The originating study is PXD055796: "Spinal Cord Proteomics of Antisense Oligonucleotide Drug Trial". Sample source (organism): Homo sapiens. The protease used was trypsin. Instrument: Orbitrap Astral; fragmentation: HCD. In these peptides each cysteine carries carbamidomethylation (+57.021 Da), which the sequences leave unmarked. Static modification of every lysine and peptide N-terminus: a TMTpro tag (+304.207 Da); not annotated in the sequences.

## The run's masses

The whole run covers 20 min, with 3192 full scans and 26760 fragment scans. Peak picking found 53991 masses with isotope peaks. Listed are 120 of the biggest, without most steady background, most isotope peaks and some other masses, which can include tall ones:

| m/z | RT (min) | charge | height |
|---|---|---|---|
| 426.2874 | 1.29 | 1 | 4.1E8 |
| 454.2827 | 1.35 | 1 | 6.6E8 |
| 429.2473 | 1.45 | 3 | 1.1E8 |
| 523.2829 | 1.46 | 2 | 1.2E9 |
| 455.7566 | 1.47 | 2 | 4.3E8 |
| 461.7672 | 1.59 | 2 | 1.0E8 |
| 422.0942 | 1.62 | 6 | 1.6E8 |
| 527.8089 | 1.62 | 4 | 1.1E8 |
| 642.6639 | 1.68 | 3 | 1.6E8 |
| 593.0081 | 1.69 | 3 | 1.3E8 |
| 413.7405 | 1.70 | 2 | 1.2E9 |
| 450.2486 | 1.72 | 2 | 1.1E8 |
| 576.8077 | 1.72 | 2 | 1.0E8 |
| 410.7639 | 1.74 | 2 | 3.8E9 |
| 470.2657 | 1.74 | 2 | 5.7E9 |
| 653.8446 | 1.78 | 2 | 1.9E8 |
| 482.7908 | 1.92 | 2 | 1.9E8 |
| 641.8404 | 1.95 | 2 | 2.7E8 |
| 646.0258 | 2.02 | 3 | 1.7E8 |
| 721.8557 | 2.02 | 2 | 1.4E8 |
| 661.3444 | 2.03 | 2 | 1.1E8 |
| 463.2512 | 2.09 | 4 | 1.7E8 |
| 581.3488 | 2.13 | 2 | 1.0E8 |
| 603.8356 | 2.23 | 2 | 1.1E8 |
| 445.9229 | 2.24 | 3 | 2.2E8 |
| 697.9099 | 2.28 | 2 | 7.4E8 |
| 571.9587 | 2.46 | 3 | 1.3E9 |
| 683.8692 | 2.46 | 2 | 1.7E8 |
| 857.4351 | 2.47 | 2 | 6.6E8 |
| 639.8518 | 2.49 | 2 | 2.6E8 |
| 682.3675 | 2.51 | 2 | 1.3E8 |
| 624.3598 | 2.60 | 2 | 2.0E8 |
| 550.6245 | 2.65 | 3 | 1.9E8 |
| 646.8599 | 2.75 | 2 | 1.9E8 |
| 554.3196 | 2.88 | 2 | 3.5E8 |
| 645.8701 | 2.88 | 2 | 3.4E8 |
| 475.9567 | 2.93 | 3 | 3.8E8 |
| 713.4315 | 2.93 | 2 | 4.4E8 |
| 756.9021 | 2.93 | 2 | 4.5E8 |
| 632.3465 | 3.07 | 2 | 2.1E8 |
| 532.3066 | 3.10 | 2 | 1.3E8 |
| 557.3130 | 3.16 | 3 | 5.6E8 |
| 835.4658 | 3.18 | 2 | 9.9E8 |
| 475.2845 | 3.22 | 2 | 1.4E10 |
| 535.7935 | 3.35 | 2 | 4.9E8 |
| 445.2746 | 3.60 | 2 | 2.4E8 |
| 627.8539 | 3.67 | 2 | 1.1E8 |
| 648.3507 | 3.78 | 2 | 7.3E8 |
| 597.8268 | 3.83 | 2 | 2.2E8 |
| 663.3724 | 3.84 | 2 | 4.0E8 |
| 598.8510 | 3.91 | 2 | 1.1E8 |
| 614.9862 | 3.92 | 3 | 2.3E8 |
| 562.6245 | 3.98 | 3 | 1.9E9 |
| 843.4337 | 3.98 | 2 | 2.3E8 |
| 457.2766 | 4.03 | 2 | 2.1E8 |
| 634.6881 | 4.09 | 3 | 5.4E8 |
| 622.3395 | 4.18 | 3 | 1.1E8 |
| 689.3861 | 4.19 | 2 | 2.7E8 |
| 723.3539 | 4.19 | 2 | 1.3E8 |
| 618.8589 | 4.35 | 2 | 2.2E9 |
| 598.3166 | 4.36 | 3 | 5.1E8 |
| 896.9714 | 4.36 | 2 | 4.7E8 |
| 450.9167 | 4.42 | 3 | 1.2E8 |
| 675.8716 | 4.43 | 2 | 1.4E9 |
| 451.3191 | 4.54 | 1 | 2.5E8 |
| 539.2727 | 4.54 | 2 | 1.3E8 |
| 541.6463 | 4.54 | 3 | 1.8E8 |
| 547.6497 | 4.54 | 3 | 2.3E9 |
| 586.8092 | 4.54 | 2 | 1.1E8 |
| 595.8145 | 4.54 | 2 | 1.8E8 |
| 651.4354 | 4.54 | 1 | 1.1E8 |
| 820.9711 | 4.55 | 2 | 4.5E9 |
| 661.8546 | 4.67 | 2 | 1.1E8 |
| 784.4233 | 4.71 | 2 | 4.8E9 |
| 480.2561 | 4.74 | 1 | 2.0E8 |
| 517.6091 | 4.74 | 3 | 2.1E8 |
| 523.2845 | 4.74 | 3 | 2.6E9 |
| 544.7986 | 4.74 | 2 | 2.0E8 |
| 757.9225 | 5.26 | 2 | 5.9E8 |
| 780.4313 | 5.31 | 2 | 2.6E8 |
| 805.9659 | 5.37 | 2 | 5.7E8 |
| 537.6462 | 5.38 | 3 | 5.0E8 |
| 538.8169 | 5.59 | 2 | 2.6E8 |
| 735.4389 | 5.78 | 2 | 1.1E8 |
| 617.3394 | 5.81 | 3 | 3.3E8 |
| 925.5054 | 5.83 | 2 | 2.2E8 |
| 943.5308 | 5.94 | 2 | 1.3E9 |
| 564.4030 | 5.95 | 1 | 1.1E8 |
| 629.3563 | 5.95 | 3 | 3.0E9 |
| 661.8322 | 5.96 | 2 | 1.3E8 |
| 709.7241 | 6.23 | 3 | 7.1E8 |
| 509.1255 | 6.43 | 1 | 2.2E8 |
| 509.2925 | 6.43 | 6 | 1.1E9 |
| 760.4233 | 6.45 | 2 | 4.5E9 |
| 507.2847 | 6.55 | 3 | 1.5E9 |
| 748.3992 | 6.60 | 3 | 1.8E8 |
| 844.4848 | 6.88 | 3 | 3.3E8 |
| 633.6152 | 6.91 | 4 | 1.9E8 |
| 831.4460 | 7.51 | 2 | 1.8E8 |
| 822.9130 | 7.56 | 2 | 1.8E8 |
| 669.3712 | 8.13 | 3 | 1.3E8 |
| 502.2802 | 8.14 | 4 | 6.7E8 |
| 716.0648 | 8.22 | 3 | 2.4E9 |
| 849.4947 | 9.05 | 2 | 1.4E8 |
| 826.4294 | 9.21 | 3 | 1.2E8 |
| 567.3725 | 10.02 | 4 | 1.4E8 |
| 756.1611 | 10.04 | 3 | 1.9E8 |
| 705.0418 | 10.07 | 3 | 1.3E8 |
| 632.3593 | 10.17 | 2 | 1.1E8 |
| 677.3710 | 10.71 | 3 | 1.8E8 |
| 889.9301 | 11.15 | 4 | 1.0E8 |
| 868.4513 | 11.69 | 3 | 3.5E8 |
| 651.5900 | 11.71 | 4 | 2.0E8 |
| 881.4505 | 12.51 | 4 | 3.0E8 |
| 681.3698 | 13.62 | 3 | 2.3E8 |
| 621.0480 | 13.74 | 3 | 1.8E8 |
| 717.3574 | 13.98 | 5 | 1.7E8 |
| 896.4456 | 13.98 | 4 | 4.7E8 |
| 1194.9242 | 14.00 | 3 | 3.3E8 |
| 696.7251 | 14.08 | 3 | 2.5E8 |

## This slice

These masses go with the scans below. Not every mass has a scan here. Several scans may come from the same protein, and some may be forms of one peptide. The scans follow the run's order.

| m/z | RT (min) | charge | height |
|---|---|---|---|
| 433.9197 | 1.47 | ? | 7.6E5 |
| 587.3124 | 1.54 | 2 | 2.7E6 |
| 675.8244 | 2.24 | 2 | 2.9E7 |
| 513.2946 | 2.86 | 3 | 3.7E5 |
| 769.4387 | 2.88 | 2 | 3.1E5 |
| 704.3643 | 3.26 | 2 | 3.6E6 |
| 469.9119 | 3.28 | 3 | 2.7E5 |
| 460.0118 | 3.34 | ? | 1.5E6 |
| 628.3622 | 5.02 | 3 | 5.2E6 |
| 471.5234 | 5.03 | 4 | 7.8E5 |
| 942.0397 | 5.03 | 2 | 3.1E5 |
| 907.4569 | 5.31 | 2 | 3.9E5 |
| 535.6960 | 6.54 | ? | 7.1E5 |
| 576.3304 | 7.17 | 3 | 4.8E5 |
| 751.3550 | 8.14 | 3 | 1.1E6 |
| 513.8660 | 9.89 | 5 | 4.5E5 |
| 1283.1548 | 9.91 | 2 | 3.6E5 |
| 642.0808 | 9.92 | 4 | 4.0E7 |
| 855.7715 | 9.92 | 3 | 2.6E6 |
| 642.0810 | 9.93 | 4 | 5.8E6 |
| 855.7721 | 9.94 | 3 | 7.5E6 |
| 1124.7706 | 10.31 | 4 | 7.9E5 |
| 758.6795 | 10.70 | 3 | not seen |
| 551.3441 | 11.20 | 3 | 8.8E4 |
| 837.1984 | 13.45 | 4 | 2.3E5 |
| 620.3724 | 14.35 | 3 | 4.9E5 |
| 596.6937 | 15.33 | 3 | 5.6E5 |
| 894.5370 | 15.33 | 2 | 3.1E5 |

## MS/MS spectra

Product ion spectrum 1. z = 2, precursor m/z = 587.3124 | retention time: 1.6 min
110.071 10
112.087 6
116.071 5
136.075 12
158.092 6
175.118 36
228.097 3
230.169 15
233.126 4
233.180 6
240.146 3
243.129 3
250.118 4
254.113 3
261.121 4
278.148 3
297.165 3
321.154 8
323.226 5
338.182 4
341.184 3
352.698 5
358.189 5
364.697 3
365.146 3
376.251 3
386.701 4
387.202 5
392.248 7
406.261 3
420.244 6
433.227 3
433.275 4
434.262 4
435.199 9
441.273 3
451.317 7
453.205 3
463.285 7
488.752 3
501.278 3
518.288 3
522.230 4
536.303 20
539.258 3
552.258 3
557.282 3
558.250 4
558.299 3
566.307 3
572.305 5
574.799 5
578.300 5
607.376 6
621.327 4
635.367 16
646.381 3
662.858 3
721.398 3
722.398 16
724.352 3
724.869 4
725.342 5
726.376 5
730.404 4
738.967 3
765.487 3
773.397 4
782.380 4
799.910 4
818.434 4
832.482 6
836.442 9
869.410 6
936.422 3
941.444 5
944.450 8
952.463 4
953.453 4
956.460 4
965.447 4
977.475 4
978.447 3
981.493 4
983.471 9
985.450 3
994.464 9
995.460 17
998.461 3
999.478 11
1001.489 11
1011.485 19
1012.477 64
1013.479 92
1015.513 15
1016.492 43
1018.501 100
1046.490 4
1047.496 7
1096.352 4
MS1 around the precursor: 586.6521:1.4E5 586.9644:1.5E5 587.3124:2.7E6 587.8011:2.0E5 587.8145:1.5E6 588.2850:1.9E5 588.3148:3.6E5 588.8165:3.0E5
Possible peptides:
  SGSVSNYR 99%
Source protein: 5'-AMP-activated protein kinase catalytic subunit alpha-1 (PRKAA1, Q13131)
Labelled peaks: imm R-NH3 112.09 | imm Y 136.08 | y1-NH3 158.09 | y1 175.12 | y2-NH3 321.15 | y2 338.18 | b1 392.25 | y3-NH3 435.20 | b3-H2O 518.29 | y4-NH3 522.23 | b3 536.30 | y4 539.26 | parent-H2O++ 578.30 | a4 607.38 | b4 635.37 | b5 722.40 | y7 782.38 | b6-H2O 818.43 | b6 836.44 | b7-H2O 981.49

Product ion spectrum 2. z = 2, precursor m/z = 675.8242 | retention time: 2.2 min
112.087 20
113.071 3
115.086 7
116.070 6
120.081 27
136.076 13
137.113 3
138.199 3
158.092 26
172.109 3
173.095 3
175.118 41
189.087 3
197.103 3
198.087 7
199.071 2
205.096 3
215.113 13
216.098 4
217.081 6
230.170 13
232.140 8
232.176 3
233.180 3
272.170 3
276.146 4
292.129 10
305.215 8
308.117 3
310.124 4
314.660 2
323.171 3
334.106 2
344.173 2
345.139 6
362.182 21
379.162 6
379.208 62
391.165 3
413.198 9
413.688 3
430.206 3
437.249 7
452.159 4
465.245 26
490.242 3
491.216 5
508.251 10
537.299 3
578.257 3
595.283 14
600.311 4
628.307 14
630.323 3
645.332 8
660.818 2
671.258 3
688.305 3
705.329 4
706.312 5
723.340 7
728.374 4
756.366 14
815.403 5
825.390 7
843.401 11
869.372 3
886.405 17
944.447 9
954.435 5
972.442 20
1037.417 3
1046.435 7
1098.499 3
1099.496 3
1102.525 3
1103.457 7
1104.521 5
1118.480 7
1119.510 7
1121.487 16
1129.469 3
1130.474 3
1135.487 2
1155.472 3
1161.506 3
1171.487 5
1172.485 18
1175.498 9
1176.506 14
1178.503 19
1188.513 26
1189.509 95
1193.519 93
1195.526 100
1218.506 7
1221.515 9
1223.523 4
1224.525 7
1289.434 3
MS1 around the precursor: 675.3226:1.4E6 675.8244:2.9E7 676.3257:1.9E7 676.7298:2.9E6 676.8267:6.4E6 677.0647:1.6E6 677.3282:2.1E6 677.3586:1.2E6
Possible peptides:
  CYQSEFGR 99%
Source protein: Annexin A7 (ANXA7, P20073)
Labelled peaks: imm R-NH3 112.09 | imm F 120.08 | imm Y 136.08 | y1-NH3 158.09 | y1 175.12 | y2-NH3 215.11 | y2 232.14 | intact tag 305.22 | QSE internal 345.14 | y3-NH3 362.18 | YQS internal 379.16 | y3 379.21 | a1 437.25 | b1 465.25 | y4-H2O 490.24 | y4 508.25 | y5-NH3 578.26 | y5 595.28 | a2 600.31 | b2 628.31 | y6-H2O 705.33 | y6-NH3 706.31 | y6 723.34 | a3 728.37 | b3 756.37 | a4 815.40 | b4-H2O 825.39 | b4 843.40 | y7-NH3 869.37 | y7 886.41 | a5 944.45 | b5-H2O 954.44 | b5 972.44 | b6 1119.51

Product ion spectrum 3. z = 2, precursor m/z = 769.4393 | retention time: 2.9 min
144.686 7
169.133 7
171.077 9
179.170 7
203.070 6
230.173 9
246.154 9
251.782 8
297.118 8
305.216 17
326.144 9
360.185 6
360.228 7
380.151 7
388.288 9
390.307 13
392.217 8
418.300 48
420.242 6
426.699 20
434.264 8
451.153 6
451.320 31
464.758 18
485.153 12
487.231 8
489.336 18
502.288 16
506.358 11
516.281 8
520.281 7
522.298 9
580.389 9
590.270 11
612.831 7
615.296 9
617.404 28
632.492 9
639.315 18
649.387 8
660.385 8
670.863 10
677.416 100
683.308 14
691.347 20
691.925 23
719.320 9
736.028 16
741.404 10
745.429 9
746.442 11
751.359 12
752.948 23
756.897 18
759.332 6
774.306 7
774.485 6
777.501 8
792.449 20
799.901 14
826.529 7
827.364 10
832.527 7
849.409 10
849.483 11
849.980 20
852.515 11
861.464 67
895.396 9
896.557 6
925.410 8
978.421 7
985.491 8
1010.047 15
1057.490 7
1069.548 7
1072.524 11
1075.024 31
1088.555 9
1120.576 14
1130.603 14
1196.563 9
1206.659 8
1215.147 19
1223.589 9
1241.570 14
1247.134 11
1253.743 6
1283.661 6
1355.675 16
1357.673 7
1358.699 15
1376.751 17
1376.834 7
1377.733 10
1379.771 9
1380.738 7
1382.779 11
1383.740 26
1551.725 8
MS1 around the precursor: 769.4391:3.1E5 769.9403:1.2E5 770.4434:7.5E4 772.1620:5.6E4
Possible peptides:
  IAQEDPEK 99%
Source protein: Zinc finger ZZ-type and EF-hand domain-containing protein 1 (ZZEF1, O43149)
Labelled peaks: intact tag 305.22 | a1 390.31 | b1 418.30 | y1 451.32 | b2 489.34 | b3 617.40 | y3-NH3 660.39 | y3 677.42 | b4 746.44 | y4 792.45 | b5 861.46 | b7-H2O 1069.55 | y7 1120.58

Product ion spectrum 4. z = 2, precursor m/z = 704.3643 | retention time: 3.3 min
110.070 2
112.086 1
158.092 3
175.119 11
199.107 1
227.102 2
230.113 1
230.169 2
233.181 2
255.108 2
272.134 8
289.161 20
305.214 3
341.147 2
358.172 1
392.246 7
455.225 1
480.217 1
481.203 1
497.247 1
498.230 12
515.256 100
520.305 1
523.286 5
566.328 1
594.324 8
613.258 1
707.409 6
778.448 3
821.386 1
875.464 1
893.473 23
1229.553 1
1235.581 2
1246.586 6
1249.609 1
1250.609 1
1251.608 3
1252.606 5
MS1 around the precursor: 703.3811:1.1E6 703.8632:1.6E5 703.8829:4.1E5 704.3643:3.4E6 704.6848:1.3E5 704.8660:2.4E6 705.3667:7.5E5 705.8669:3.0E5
Possible peptides:
  SMALADPENR 99%
Source protein: Beta-1-syntrophin (SNTB1, Q13884)
Labelled peaks: imm R-NH3 112.09 | y1-NH3 158.09 | y1 175.12 | PE-CO internal 199.11 | PE internal 227.10 | y2-NH3 272.13 | y2 289.16 | intact tag 305.21 | PEN internal 341.15 | b1 392.25 | y4-H2O 497.25 | y4-NH3 498.23 | y4 515.26 | b2 523.29 | a3 566.33 | b3 594.32 | y5-NH3 613.26 | b4 707.41 | b5 778.45 | b6-H2O 875.46 | b6 893.47

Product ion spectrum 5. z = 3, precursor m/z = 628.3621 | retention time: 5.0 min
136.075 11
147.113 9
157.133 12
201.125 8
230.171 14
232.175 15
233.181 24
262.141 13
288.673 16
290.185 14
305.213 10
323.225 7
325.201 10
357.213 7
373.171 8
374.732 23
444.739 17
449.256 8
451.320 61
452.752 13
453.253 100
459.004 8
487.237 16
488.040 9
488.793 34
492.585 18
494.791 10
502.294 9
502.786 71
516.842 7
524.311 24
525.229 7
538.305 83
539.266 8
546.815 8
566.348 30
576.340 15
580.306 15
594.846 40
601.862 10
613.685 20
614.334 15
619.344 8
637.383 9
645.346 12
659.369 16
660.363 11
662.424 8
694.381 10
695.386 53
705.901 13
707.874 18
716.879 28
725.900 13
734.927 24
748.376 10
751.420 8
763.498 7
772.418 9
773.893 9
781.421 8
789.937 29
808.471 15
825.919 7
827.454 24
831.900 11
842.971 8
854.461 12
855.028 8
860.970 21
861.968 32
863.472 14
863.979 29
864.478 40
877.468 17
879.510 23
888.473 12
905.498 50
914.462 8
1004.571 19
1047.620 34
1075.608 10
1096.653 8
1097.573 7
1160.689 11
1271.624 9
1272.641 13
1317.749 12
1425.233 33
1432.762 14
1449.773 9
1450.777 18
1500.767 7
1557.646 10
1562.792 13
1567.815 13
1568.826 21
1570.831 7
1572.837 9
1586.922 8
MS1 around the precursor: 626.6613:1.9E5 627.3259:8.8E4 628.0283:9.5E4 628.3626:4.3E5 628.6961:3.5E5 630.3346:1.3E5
Possible peptides:
  RDTVEVALEDK 99%
Source protein: Filamin-C (FLNC, Q14315)
Labelled peaks: b2++ 288.67 | intact tag 305.21 | b5-NH3++ 444.74 | y1 451.32 | b5++ 453.25 | b6++ 502.79 | b7++ 538.31 | y2 566.35 | b2 576.34 | b8++ 594.85 | b9++ 659.37 | b3-NH3 660.36 | y3 695.39 | b10-H2O++ 707.87 | b10++ 716.88 | y4 808.47 | y5 879.51 | b5-NH3 888.47 | b5 905.50 | b6 1004.57 | b7 1075.61 | b10 1432.76

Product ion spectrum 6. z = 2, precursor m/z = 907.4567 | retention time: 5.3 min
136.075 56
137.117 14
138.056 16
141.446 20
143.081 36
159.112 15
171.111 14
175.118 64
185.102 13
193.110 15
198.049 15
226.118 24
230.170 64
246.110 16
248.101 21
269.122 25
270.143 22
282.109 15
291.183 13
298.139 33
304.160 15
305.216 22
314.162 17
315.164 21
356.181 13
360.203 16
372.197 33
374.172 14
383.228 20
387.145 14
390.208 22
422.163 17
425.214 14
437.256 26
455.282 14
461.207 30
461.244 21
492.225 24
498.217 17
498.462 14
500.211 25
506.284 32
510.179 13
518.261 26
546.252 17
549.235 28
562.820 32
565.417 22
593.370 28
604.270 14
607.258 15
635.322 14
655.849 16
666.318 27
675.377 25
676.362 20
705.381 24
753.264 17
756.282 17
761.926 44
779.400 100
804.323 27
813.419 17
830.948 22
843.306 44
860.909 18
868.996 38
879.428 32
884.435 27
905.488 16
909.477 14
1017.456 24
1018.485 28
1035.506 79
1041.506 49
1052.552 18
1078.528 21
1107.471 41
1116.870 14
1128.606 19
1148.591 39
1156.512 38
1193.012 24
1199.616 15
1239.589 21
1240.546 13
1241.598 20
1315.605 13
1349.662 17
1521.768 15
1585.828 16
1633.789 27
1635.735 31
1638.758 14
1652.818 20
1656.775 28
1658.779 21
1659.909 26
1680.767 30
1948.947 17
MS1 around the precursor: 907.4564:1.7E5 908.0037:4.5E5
Possible peptides:
  CNSIPAEYISAER 99%
Source protein: Plexin-A3 (PLXNA3, P51805)
Labelled peaks: imm Y 136.08 | y1 175.12 | PAE internal 298.14 | y2 304.16 | NSI internal 315.16 | y9++ 518.26 | b3 666.32 | b4 779.40 | y9-NH3 1018.49 | y9 1035.51 | y10 1148.59 | b8 1239.59 | y12 1349.66

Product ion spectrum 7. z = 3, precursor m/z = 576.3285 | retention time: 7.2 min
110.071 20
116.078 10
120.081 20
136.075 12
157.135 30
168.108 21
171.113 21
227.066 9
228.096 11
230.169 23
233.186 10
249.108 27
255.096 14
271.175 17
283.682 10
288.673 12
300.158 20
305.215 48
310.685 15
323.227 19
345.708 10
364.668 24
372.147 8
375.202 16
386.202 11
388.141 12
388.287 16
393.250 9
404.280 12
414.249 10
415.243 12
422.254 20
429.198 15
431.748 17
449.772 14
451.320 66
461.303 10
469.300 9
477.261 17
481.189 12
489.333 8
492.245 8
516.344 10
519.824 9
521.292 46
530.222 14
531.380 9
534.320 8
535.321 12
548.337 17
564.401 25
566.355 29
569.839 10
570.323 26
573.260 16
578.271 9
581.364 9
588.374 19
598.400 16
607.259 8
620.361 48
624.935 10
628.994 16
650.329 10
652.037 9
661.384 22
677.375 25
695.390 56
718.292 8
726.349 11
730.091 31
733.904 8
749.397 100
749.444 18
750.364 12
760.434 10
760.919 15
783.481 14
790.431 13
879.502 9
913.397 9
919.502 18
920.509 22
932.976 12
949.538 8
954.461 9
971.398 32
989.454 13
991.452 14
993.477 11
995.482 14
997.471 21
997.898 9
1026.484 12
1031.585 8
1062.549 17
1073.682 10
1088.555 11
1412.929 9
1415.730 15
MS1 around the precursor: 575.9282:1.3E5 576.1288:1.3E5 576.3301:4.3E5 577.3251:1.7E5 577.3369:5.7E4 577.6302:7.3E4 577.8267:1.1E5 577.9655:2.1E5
Against scan 5, this peptide measures about 156.10 Da lighter. Shared peaks include that scan's y1, y2, y3 and y5. Moved by the same mass: scan 5's b5 to 749.40 (b4 here), b7 to 919.50 (b6 here).
Possible peptides:
  DTVEVALEDK 99%
Source protein: Filamin-C (FLNC, Q14315)
Labelled peaks: y2++ 283.68 | EVA internal 300.16 | intact tag 305.22 | ALED internal 429.20 | y5-NH3++ 431.75 | y1 451.32 | b2 521.29 | y2-H2O 548.34 | y2 566.36 | parent-H2O+++ 570.32 | b3 620.36 | y3-H2O 677.38 | y3 695.39 | b4 749.40 | y5 879.50 | b6 919.50

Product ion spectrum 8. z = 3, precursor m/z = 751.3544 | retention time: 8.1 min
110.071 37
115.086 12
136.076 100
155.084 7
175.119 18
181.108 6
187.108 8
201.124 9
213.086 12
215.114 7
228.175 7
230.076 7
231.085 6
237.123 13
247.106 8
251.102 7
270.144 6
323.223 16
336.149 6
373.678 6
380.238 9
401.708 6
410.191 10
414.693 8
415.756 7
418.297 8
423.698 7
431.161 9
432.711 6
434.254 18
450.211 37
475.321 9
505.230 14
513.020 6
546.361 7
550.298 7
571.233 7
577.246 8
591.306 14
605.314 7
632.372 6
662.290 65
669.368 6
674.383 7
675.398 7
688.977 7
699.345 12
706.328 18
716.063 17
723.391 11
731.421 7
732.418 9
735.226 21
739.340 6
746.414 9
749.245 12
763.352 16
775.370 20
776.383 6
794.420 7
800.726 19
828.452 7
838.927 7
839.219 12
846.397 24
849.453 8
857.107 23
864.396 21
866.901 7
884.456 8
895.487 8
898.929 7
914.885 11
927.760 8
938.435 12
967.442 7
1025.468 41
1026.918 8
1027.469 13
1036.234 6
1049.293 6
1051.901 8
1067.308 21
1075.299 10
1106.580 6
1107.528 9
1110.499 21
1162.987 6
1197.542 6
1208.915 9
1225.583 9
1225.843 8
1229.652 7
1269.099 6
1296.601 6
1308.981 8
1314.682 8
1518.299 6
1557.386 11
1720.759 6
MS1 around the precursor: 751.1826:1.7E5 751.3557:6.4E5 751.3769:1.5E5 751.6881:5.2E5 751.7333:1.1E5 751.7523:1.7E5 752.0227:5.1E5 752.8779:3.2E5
Possible peptides:
  DNGDGTYTVSYLPDMSGR 99%
Source protein: Filamin-C (FLNC, Q14315)
Labelled peaks: imm Y 136.08 | y1 175.12 | y2-NH3 215.11 | GDG internal 230.08 | PDMS internal 431.16 | y4 450.21 | b3 591.31 | y6 662.29 | b4 706.33 | b5 763.35 | y7 775.37 | b6-H2O 846.40 | b6 864.40 | y8 938.44 | y9 1025.47 | b7 1027.47 | b8-H2O 1110.50 | y11 1225.58 | b10-H2O 1296.60

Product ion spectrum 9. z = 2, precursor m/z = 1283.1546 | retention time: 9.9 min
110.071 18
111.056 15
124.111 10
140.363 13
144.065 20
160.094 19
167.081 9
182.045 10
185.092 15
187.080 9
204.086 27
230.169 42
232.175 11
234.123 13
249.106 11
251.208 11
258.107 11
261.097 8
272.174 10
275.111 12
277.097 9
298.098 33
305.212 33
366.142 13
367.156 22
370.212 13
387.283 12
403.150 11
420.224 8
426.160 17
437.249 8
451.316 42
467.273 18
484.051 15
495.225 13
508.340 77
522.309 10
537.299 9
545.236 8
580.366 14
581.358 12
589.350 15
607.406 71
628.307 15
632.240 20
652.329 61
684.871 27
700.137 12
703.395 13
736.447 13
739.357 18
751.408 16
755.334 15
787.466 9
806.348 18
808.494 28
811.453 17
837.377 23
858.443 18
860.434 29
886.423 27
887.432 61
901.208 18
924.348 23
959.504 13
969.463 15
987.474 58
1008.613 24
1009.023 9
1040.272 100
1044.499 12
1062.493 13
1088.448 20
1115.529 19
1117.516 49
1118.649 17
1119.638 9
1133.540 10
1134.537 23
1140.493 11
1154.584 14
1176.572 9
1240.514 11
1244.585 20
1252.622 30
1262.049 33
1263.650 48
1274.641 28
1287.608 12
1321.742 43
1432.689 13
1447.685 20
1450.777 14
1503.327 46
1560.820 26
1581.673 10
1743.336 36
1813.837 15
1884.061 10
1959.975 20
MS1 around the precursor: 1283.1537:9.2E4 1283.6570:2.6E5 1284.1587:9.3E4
Possible peptides:
  MTDSFTEQADQVTAEVGK 95%
  MTDSFTQEADQVTAEVGK 5%
Source protein: Dihydropteridine reductase (QDPR, P09417)
Labelled peaks for the first candidate: intact tag 305.21 | y1 451.32 | y2 508.34 | b2 537.30 | y3 607.41 | b3 652.33 | y4 736.45 | b4 739.36 | b5 886.42 | b6-H2O 969.46 | b6 987.47 | b8 1244.59 | parent-NH3++ 1274.64 | y12-H2O 1560.82

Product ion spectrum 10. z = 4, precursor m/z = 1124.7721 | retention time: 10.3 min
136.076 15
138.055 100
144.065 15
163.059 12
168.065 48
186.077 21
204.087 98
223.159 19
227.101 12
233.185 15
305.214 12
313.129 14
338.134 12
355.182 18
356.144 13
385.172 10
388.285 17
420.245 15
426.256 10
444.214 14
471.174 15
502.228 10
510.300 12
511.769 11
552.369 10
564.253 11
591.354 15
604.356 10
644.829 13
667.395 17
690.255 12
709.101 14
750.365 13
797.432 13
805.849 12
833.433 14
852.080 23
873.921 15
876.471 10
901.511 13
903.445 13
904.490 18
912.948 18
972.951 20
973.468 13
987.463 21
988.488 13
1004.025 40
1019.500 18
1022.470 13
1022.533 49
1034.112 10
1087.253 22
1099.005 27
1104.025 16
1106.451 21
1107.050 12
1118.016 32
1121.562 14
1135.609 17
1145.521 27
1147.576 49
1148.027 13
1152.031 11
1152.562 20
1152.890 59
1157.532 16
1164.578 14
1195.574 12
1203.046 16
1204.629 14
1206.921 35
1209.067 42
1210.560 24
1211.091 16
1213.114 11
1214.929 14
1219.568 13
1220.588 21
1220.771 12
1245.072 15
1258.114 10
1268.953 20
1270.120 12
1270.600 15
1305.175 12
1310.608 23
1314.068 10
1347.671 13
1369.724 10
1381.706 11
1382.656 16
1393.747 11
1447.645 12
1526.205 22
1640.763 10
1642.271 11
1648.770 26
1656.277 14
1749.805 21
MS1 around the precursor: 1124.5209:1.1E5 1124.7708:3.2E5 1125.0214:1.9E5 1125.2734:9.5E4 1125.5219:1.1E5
Possible peptides:
  TYTYADTPDDFQLHN[Glycan:HexNAc2Hex3Fuc1]FSLPEEDTK selected as M+2 90%
Source protein: Lysosomal acid glucosylceramidase (GBA1, P04062)
Labelled peaks: imm Y 136.08 | oxonium HexNAc fragment 138.06 | oxonium HexNAc fragment 144.07 | oxonium HexNAc-2H2O 168.07 | oxonium HexNAc-H2O 186.08 | oxonium HexNAc 204.09 | intact tag 305.21 | PEE-H2O internal 338.13 | PEE internal 356.14 | ADTP internal 385.17 | PEED internal 471.17 | y6++ 511.77 | y2 552.37 | y3 667.40 | b4 833.43 | b5 904.49 | b6 1019.50 | y6 1022.53 | y7 1135.61 | b17-H2O++ 1152.03 | Y0+++ 1152.56 | Y0+++ iso1 1152.89 | y8-H2O 1204.63 | b18-NH3++ 1209.07 | y18-NH3++ 1210.56 | Y1+Fuc+++ 1268.95 | y9 1369.72 | b10 1447.65

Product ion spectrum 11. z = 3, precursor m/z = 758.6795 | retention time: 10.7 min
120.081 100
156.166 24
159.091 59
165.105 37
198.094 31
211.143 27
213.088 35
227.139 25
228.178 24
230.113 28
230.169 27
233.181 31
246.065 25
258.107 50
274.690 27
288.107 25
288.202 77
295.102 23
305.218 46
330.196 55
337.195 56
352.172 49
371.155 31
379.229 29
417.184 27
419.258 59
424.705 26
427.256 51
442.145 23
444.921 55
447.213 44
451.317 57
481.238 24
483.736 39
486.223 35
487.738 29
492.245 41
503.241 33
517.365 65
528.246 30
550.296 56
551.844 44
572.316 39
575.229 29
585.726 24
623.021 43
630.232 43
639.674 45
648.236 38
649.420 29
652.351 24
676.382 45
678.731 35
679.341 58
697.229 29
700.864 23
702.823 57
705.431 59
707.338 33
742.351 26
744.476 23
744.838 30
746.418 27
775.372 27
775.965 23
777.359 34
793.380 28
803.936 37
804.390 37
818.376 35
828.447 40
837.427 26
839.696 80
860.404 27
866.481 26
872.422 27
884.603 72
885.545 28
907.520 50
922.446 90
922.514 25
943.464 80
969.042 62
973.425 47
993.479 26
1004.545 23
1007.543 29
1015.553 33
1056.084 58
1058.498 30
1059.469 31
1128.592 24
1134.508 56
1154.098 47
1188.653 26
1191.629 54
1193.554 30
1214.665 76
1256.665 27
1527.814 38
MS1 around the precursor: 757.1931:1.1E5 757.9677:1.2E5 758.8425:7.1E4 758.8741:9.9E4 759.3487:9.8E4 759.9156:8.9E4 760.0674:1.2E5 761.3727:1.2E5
Possible peptides:
  NMEWGAFGDNGCLDDIR 40%
Source protein: Hexokinase-1 (HK1, P19367), if the peptide is right
Labelled peaks: imm F 120.08 | imm W 159.09 | y2 288.20 | b1 419.26 | y7++ 424.71 | b2 550.30 | b3 679.34 | b5 922.45 | b6 993.48 | y9-H2O 1059.47

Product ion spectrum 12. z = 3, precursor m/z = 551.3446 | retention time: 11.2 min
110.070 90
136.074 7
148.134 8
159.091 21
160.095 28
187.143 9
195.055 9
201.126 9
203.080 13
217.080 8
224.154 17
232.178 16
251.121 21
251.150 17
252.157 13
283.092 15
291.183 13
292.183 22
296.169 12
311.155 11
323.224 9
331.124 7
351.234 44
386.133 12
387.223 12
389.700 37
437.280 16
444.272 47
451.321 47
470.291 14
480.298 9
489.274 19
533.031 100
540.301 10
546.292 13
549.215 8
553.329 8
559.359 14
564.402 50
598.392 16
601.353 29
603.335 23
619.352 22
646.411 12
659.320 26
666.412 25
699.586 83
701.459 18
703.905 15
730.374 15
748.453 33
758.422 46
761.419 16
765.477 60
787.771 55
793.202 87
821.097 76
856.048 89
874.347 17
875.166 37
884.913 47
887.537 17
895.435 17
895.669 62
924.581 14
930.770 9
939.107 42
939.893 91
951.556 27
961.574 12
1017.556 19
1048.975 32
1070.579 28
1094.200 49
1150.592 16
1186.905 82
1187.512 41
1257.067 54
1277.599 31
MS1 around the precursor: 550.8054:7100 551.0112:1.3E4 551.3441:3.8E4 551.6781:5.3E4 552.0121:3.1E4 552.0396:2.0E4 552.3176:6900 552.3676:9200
Possible peptides:
  FTIVWHLK 99%
Source protein: Transmembrane protein 87B (TMEM87B, Q96K49)
Labelled peaks: imm H 110.07 | imm W 159.09 | y3++ 351.23 | y4++ 444.27 | y1 451.32 | b2 553.33 | y2 564.40 | b7++ 601.35 | b3 666.41 | y3 701.46 | b4 765.48 | y4 887.54 | b5 951.56

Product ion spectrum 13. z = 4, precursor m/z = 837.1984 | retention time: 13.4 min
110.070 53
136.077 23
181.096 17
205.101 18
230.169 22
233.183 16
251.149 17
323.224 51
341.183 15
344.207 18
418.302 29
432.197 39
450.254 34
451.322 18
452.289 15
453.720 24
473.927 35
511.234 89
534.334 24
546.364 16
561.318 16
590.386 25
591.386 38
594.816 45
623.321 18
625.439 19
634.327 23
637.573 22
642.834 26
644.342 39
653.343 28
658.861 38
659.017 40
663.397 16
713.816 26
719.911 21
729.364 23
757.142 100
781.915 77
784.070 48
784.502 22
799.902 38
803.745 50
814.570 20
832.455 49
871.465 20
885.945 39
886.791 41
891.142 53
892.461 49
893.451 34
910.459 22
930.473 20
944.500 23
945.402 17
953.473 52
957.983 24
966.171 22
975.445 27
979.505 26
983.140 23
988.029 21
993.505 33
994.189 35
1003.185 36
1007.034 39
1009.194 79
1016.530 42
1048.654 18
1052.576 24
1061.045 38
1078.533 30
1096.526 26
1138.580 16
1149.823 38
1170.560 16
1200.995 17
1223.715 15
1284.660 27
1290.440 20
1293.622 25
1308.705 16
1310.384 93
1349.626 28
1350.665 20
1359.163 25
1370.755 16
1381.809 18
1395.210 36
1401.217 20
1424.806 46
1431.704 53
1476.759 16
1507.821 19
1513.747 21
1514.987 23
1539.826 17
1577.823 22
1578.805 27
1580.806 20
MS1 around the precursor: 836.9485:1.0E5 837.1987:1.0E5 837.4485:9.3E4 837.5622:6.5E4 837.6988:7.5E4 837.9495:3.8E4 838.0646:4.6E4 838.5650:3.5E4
Possible peptides: unassigned

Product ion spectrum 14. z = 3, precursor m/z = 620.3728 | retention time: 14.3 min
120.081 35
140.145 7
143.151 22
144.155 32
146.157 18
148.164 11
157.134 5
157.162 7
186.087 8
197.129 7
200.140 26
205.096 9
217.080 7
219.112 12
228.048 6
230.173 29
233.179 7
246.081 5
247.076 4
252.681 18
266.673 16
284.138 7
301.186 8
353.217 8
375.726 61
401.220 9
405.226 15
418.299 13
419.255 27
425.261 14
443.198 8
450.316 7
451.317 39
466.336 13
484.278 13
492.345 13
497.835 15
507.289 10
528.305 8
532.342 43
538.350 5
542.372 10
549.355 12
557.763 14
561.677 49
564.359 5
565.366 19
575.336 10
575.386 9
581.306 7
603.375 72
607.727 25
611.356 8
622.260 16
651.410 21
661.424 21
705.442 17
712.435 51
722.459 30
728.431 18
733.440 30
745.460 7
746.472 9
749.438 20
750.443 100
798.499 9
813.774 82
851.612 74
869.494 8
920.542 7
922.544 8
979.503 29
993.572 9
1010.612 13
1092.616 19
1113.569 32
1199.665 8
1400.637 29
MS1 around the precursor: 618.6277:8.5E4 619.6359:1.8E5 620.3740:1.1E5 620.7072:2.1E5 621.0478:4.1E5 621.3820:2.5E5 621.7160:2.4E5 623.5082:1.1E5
Possible peptides:
  NLAFVANLFNK 99%
Source protein: Plastin-3 (PLS3, P13797)
Labelled peaks: imm F 120.08 | b1 419.26 | y1 451.32 | b2 532.34 | y2 565.37 | a3 575.39 | b3 603.38 | y3 712.44 | b4 750.44 | b6 920.54 | y5-NH3 922.54 | y6-NH3 993.57 | y6 1010.61 | y7-NH3 1092.62

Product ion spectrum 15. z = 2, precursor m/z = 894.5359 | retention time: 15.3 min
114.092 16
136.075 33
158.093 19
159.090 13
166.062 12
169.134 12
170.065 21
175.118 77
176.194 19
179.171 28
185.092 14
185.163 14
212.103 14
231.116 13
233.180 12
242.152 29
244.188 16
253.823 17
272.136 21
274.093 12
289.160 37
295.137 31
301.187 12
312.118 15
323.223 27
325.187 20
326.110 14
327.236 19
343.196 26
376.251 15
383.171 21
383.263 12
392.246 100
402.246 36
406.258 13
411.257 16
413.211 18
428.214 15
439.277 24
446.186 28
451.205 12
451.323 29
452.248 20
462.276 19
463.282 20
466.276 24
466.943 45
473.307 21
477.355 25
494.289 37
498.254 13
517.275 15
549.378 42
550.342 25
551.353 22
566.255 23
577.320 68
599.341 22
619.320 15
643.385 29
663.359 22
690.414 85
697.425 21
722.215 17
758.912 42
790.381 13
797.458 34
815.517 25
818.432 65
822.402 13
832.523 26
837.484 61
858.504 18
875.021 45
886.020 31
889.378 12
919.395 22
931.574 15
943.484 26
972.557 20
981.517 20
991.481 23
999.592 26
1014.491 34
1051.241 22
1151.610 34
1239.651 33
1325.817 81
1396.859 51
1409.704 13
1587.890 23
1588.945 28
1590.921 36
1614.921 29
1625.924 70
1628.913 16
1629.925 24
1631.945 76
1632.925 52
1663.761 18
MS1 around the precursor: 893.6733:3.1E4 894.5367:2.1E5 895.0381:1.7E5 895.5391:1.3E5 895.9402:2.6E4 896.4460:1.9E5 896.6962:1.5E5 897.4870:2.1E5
Possible peptides:
  SANLVAATLGAILNR 99%
Source protein: Hexokinase-1 (HK1, P19367)
Labelled peaks: y1-NH3 158.09 | y1 175.12 | y2-NH3 272.14 | y2 289.16 | b1 392.25 | y3 402.25 | b2 463.28 | b3 577.32 | y6 643.39 | b4 690.41 | parent-NH3++ 886.02 | y10 999.59

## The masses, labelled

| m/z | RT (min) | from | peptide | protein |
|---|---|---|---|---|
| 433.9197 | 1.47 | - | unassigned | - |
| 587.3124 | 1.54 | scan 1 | SGSVSNYR | PRKAA1 |
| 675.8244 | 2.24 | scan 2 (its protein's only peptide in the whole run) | CYQSEFGR | ANXA7 (rests on one peptide) |
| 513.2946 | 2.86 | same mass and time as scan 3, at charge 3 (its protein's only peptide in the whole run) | IAQEDPEK | ZZEF1 (rests on one peptide) |
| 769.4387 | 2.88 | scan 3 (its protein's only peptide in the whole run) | IAQEDPEK | ZZEF1 (rests on one peptide) |
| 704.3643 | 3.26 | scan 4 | SMALADPENR | SNTB1 |
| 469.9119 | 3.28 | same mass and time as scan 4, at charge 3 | SMALADPENR | SNTB1 |
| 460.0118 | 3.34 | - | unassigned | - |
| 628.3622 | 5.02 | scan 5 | RDTVEVALEDK | FLNC |
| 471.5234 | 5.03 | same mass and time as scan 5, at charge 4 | RDTVEVALEDK | FLNC |
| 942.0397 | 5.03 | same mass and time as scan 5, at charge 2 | RDTVEVALEDK | FLNC |
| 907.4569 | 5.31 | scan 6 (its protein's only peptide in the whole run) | CNSIPAEYISAER | PLXNA3 (rests on one peptide) |
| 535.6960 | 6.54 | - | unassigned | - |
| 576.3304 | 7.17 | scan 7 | DTVEVALEDK | FLNC |
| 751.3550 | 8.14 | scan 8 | DNGDGTYTVSYLPDMSGR | FLNC |
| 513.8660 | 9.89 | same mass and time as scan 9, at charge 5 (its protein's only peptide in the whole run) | MTDSFTEQADQVTAEVGK | QDPR (rests on one peptide) |
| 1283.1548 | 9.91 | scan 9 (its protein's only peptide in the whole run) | MTDSFTEQADQVTAEVGK | QDPR (rests on one peptide) |
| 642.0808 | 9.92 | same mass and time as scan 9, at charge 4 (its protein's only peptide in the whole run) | MTDSFTEQADQVTAEVGK | QDPR (rests on one peptide) |
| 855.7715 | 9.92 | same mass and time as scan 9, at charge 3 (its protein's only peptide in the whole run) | MTDSFTEQADQVTAEVGK | QDPR (rests on one peptide) |
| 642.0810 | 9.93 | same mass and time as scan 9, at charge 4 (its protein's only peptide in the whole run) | MTDSFTEQADQVTAEVGK | QDPR (rests on one peptide) |
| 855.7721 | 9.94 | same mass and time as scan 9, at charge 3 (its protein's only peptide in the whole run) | MTDSFTEQADQVTAEVGK | QDPR (rests on one peptide) |
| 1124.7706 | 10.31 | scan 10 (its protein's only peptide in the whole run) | TYTYADTPDDFQLHN[Glycan:HexNAc2Hex3Fuc1]FSLPEEDTK selected as M+2 | GBA1 (rests on one peptide) |
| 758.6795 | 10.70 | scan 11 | NMEWGAFGDNGCLDDIR (only a guess) | HK1, if the peptide is right |
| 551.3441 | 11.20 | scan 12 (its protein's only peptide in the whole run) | FTIVWHLK | TMEM87B (rests on one peptide) |
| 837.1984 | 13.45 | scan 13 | unassigned | - |
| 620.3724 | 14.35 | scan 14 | NLAFVANLFNK | PLS3 |
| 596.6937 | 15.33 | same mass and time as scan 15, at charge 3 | SANLVAATLGAILNR | HK1 |
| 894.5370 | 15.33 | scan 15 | SANLVAATLGAILNR | HK1 |

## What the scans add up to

- Scans 5, 7 and 8: 3 peptides of Filamin-C (FLNC, Q14315). These scans cover residues 421-431 and 1592-1609 of its 2725 residues.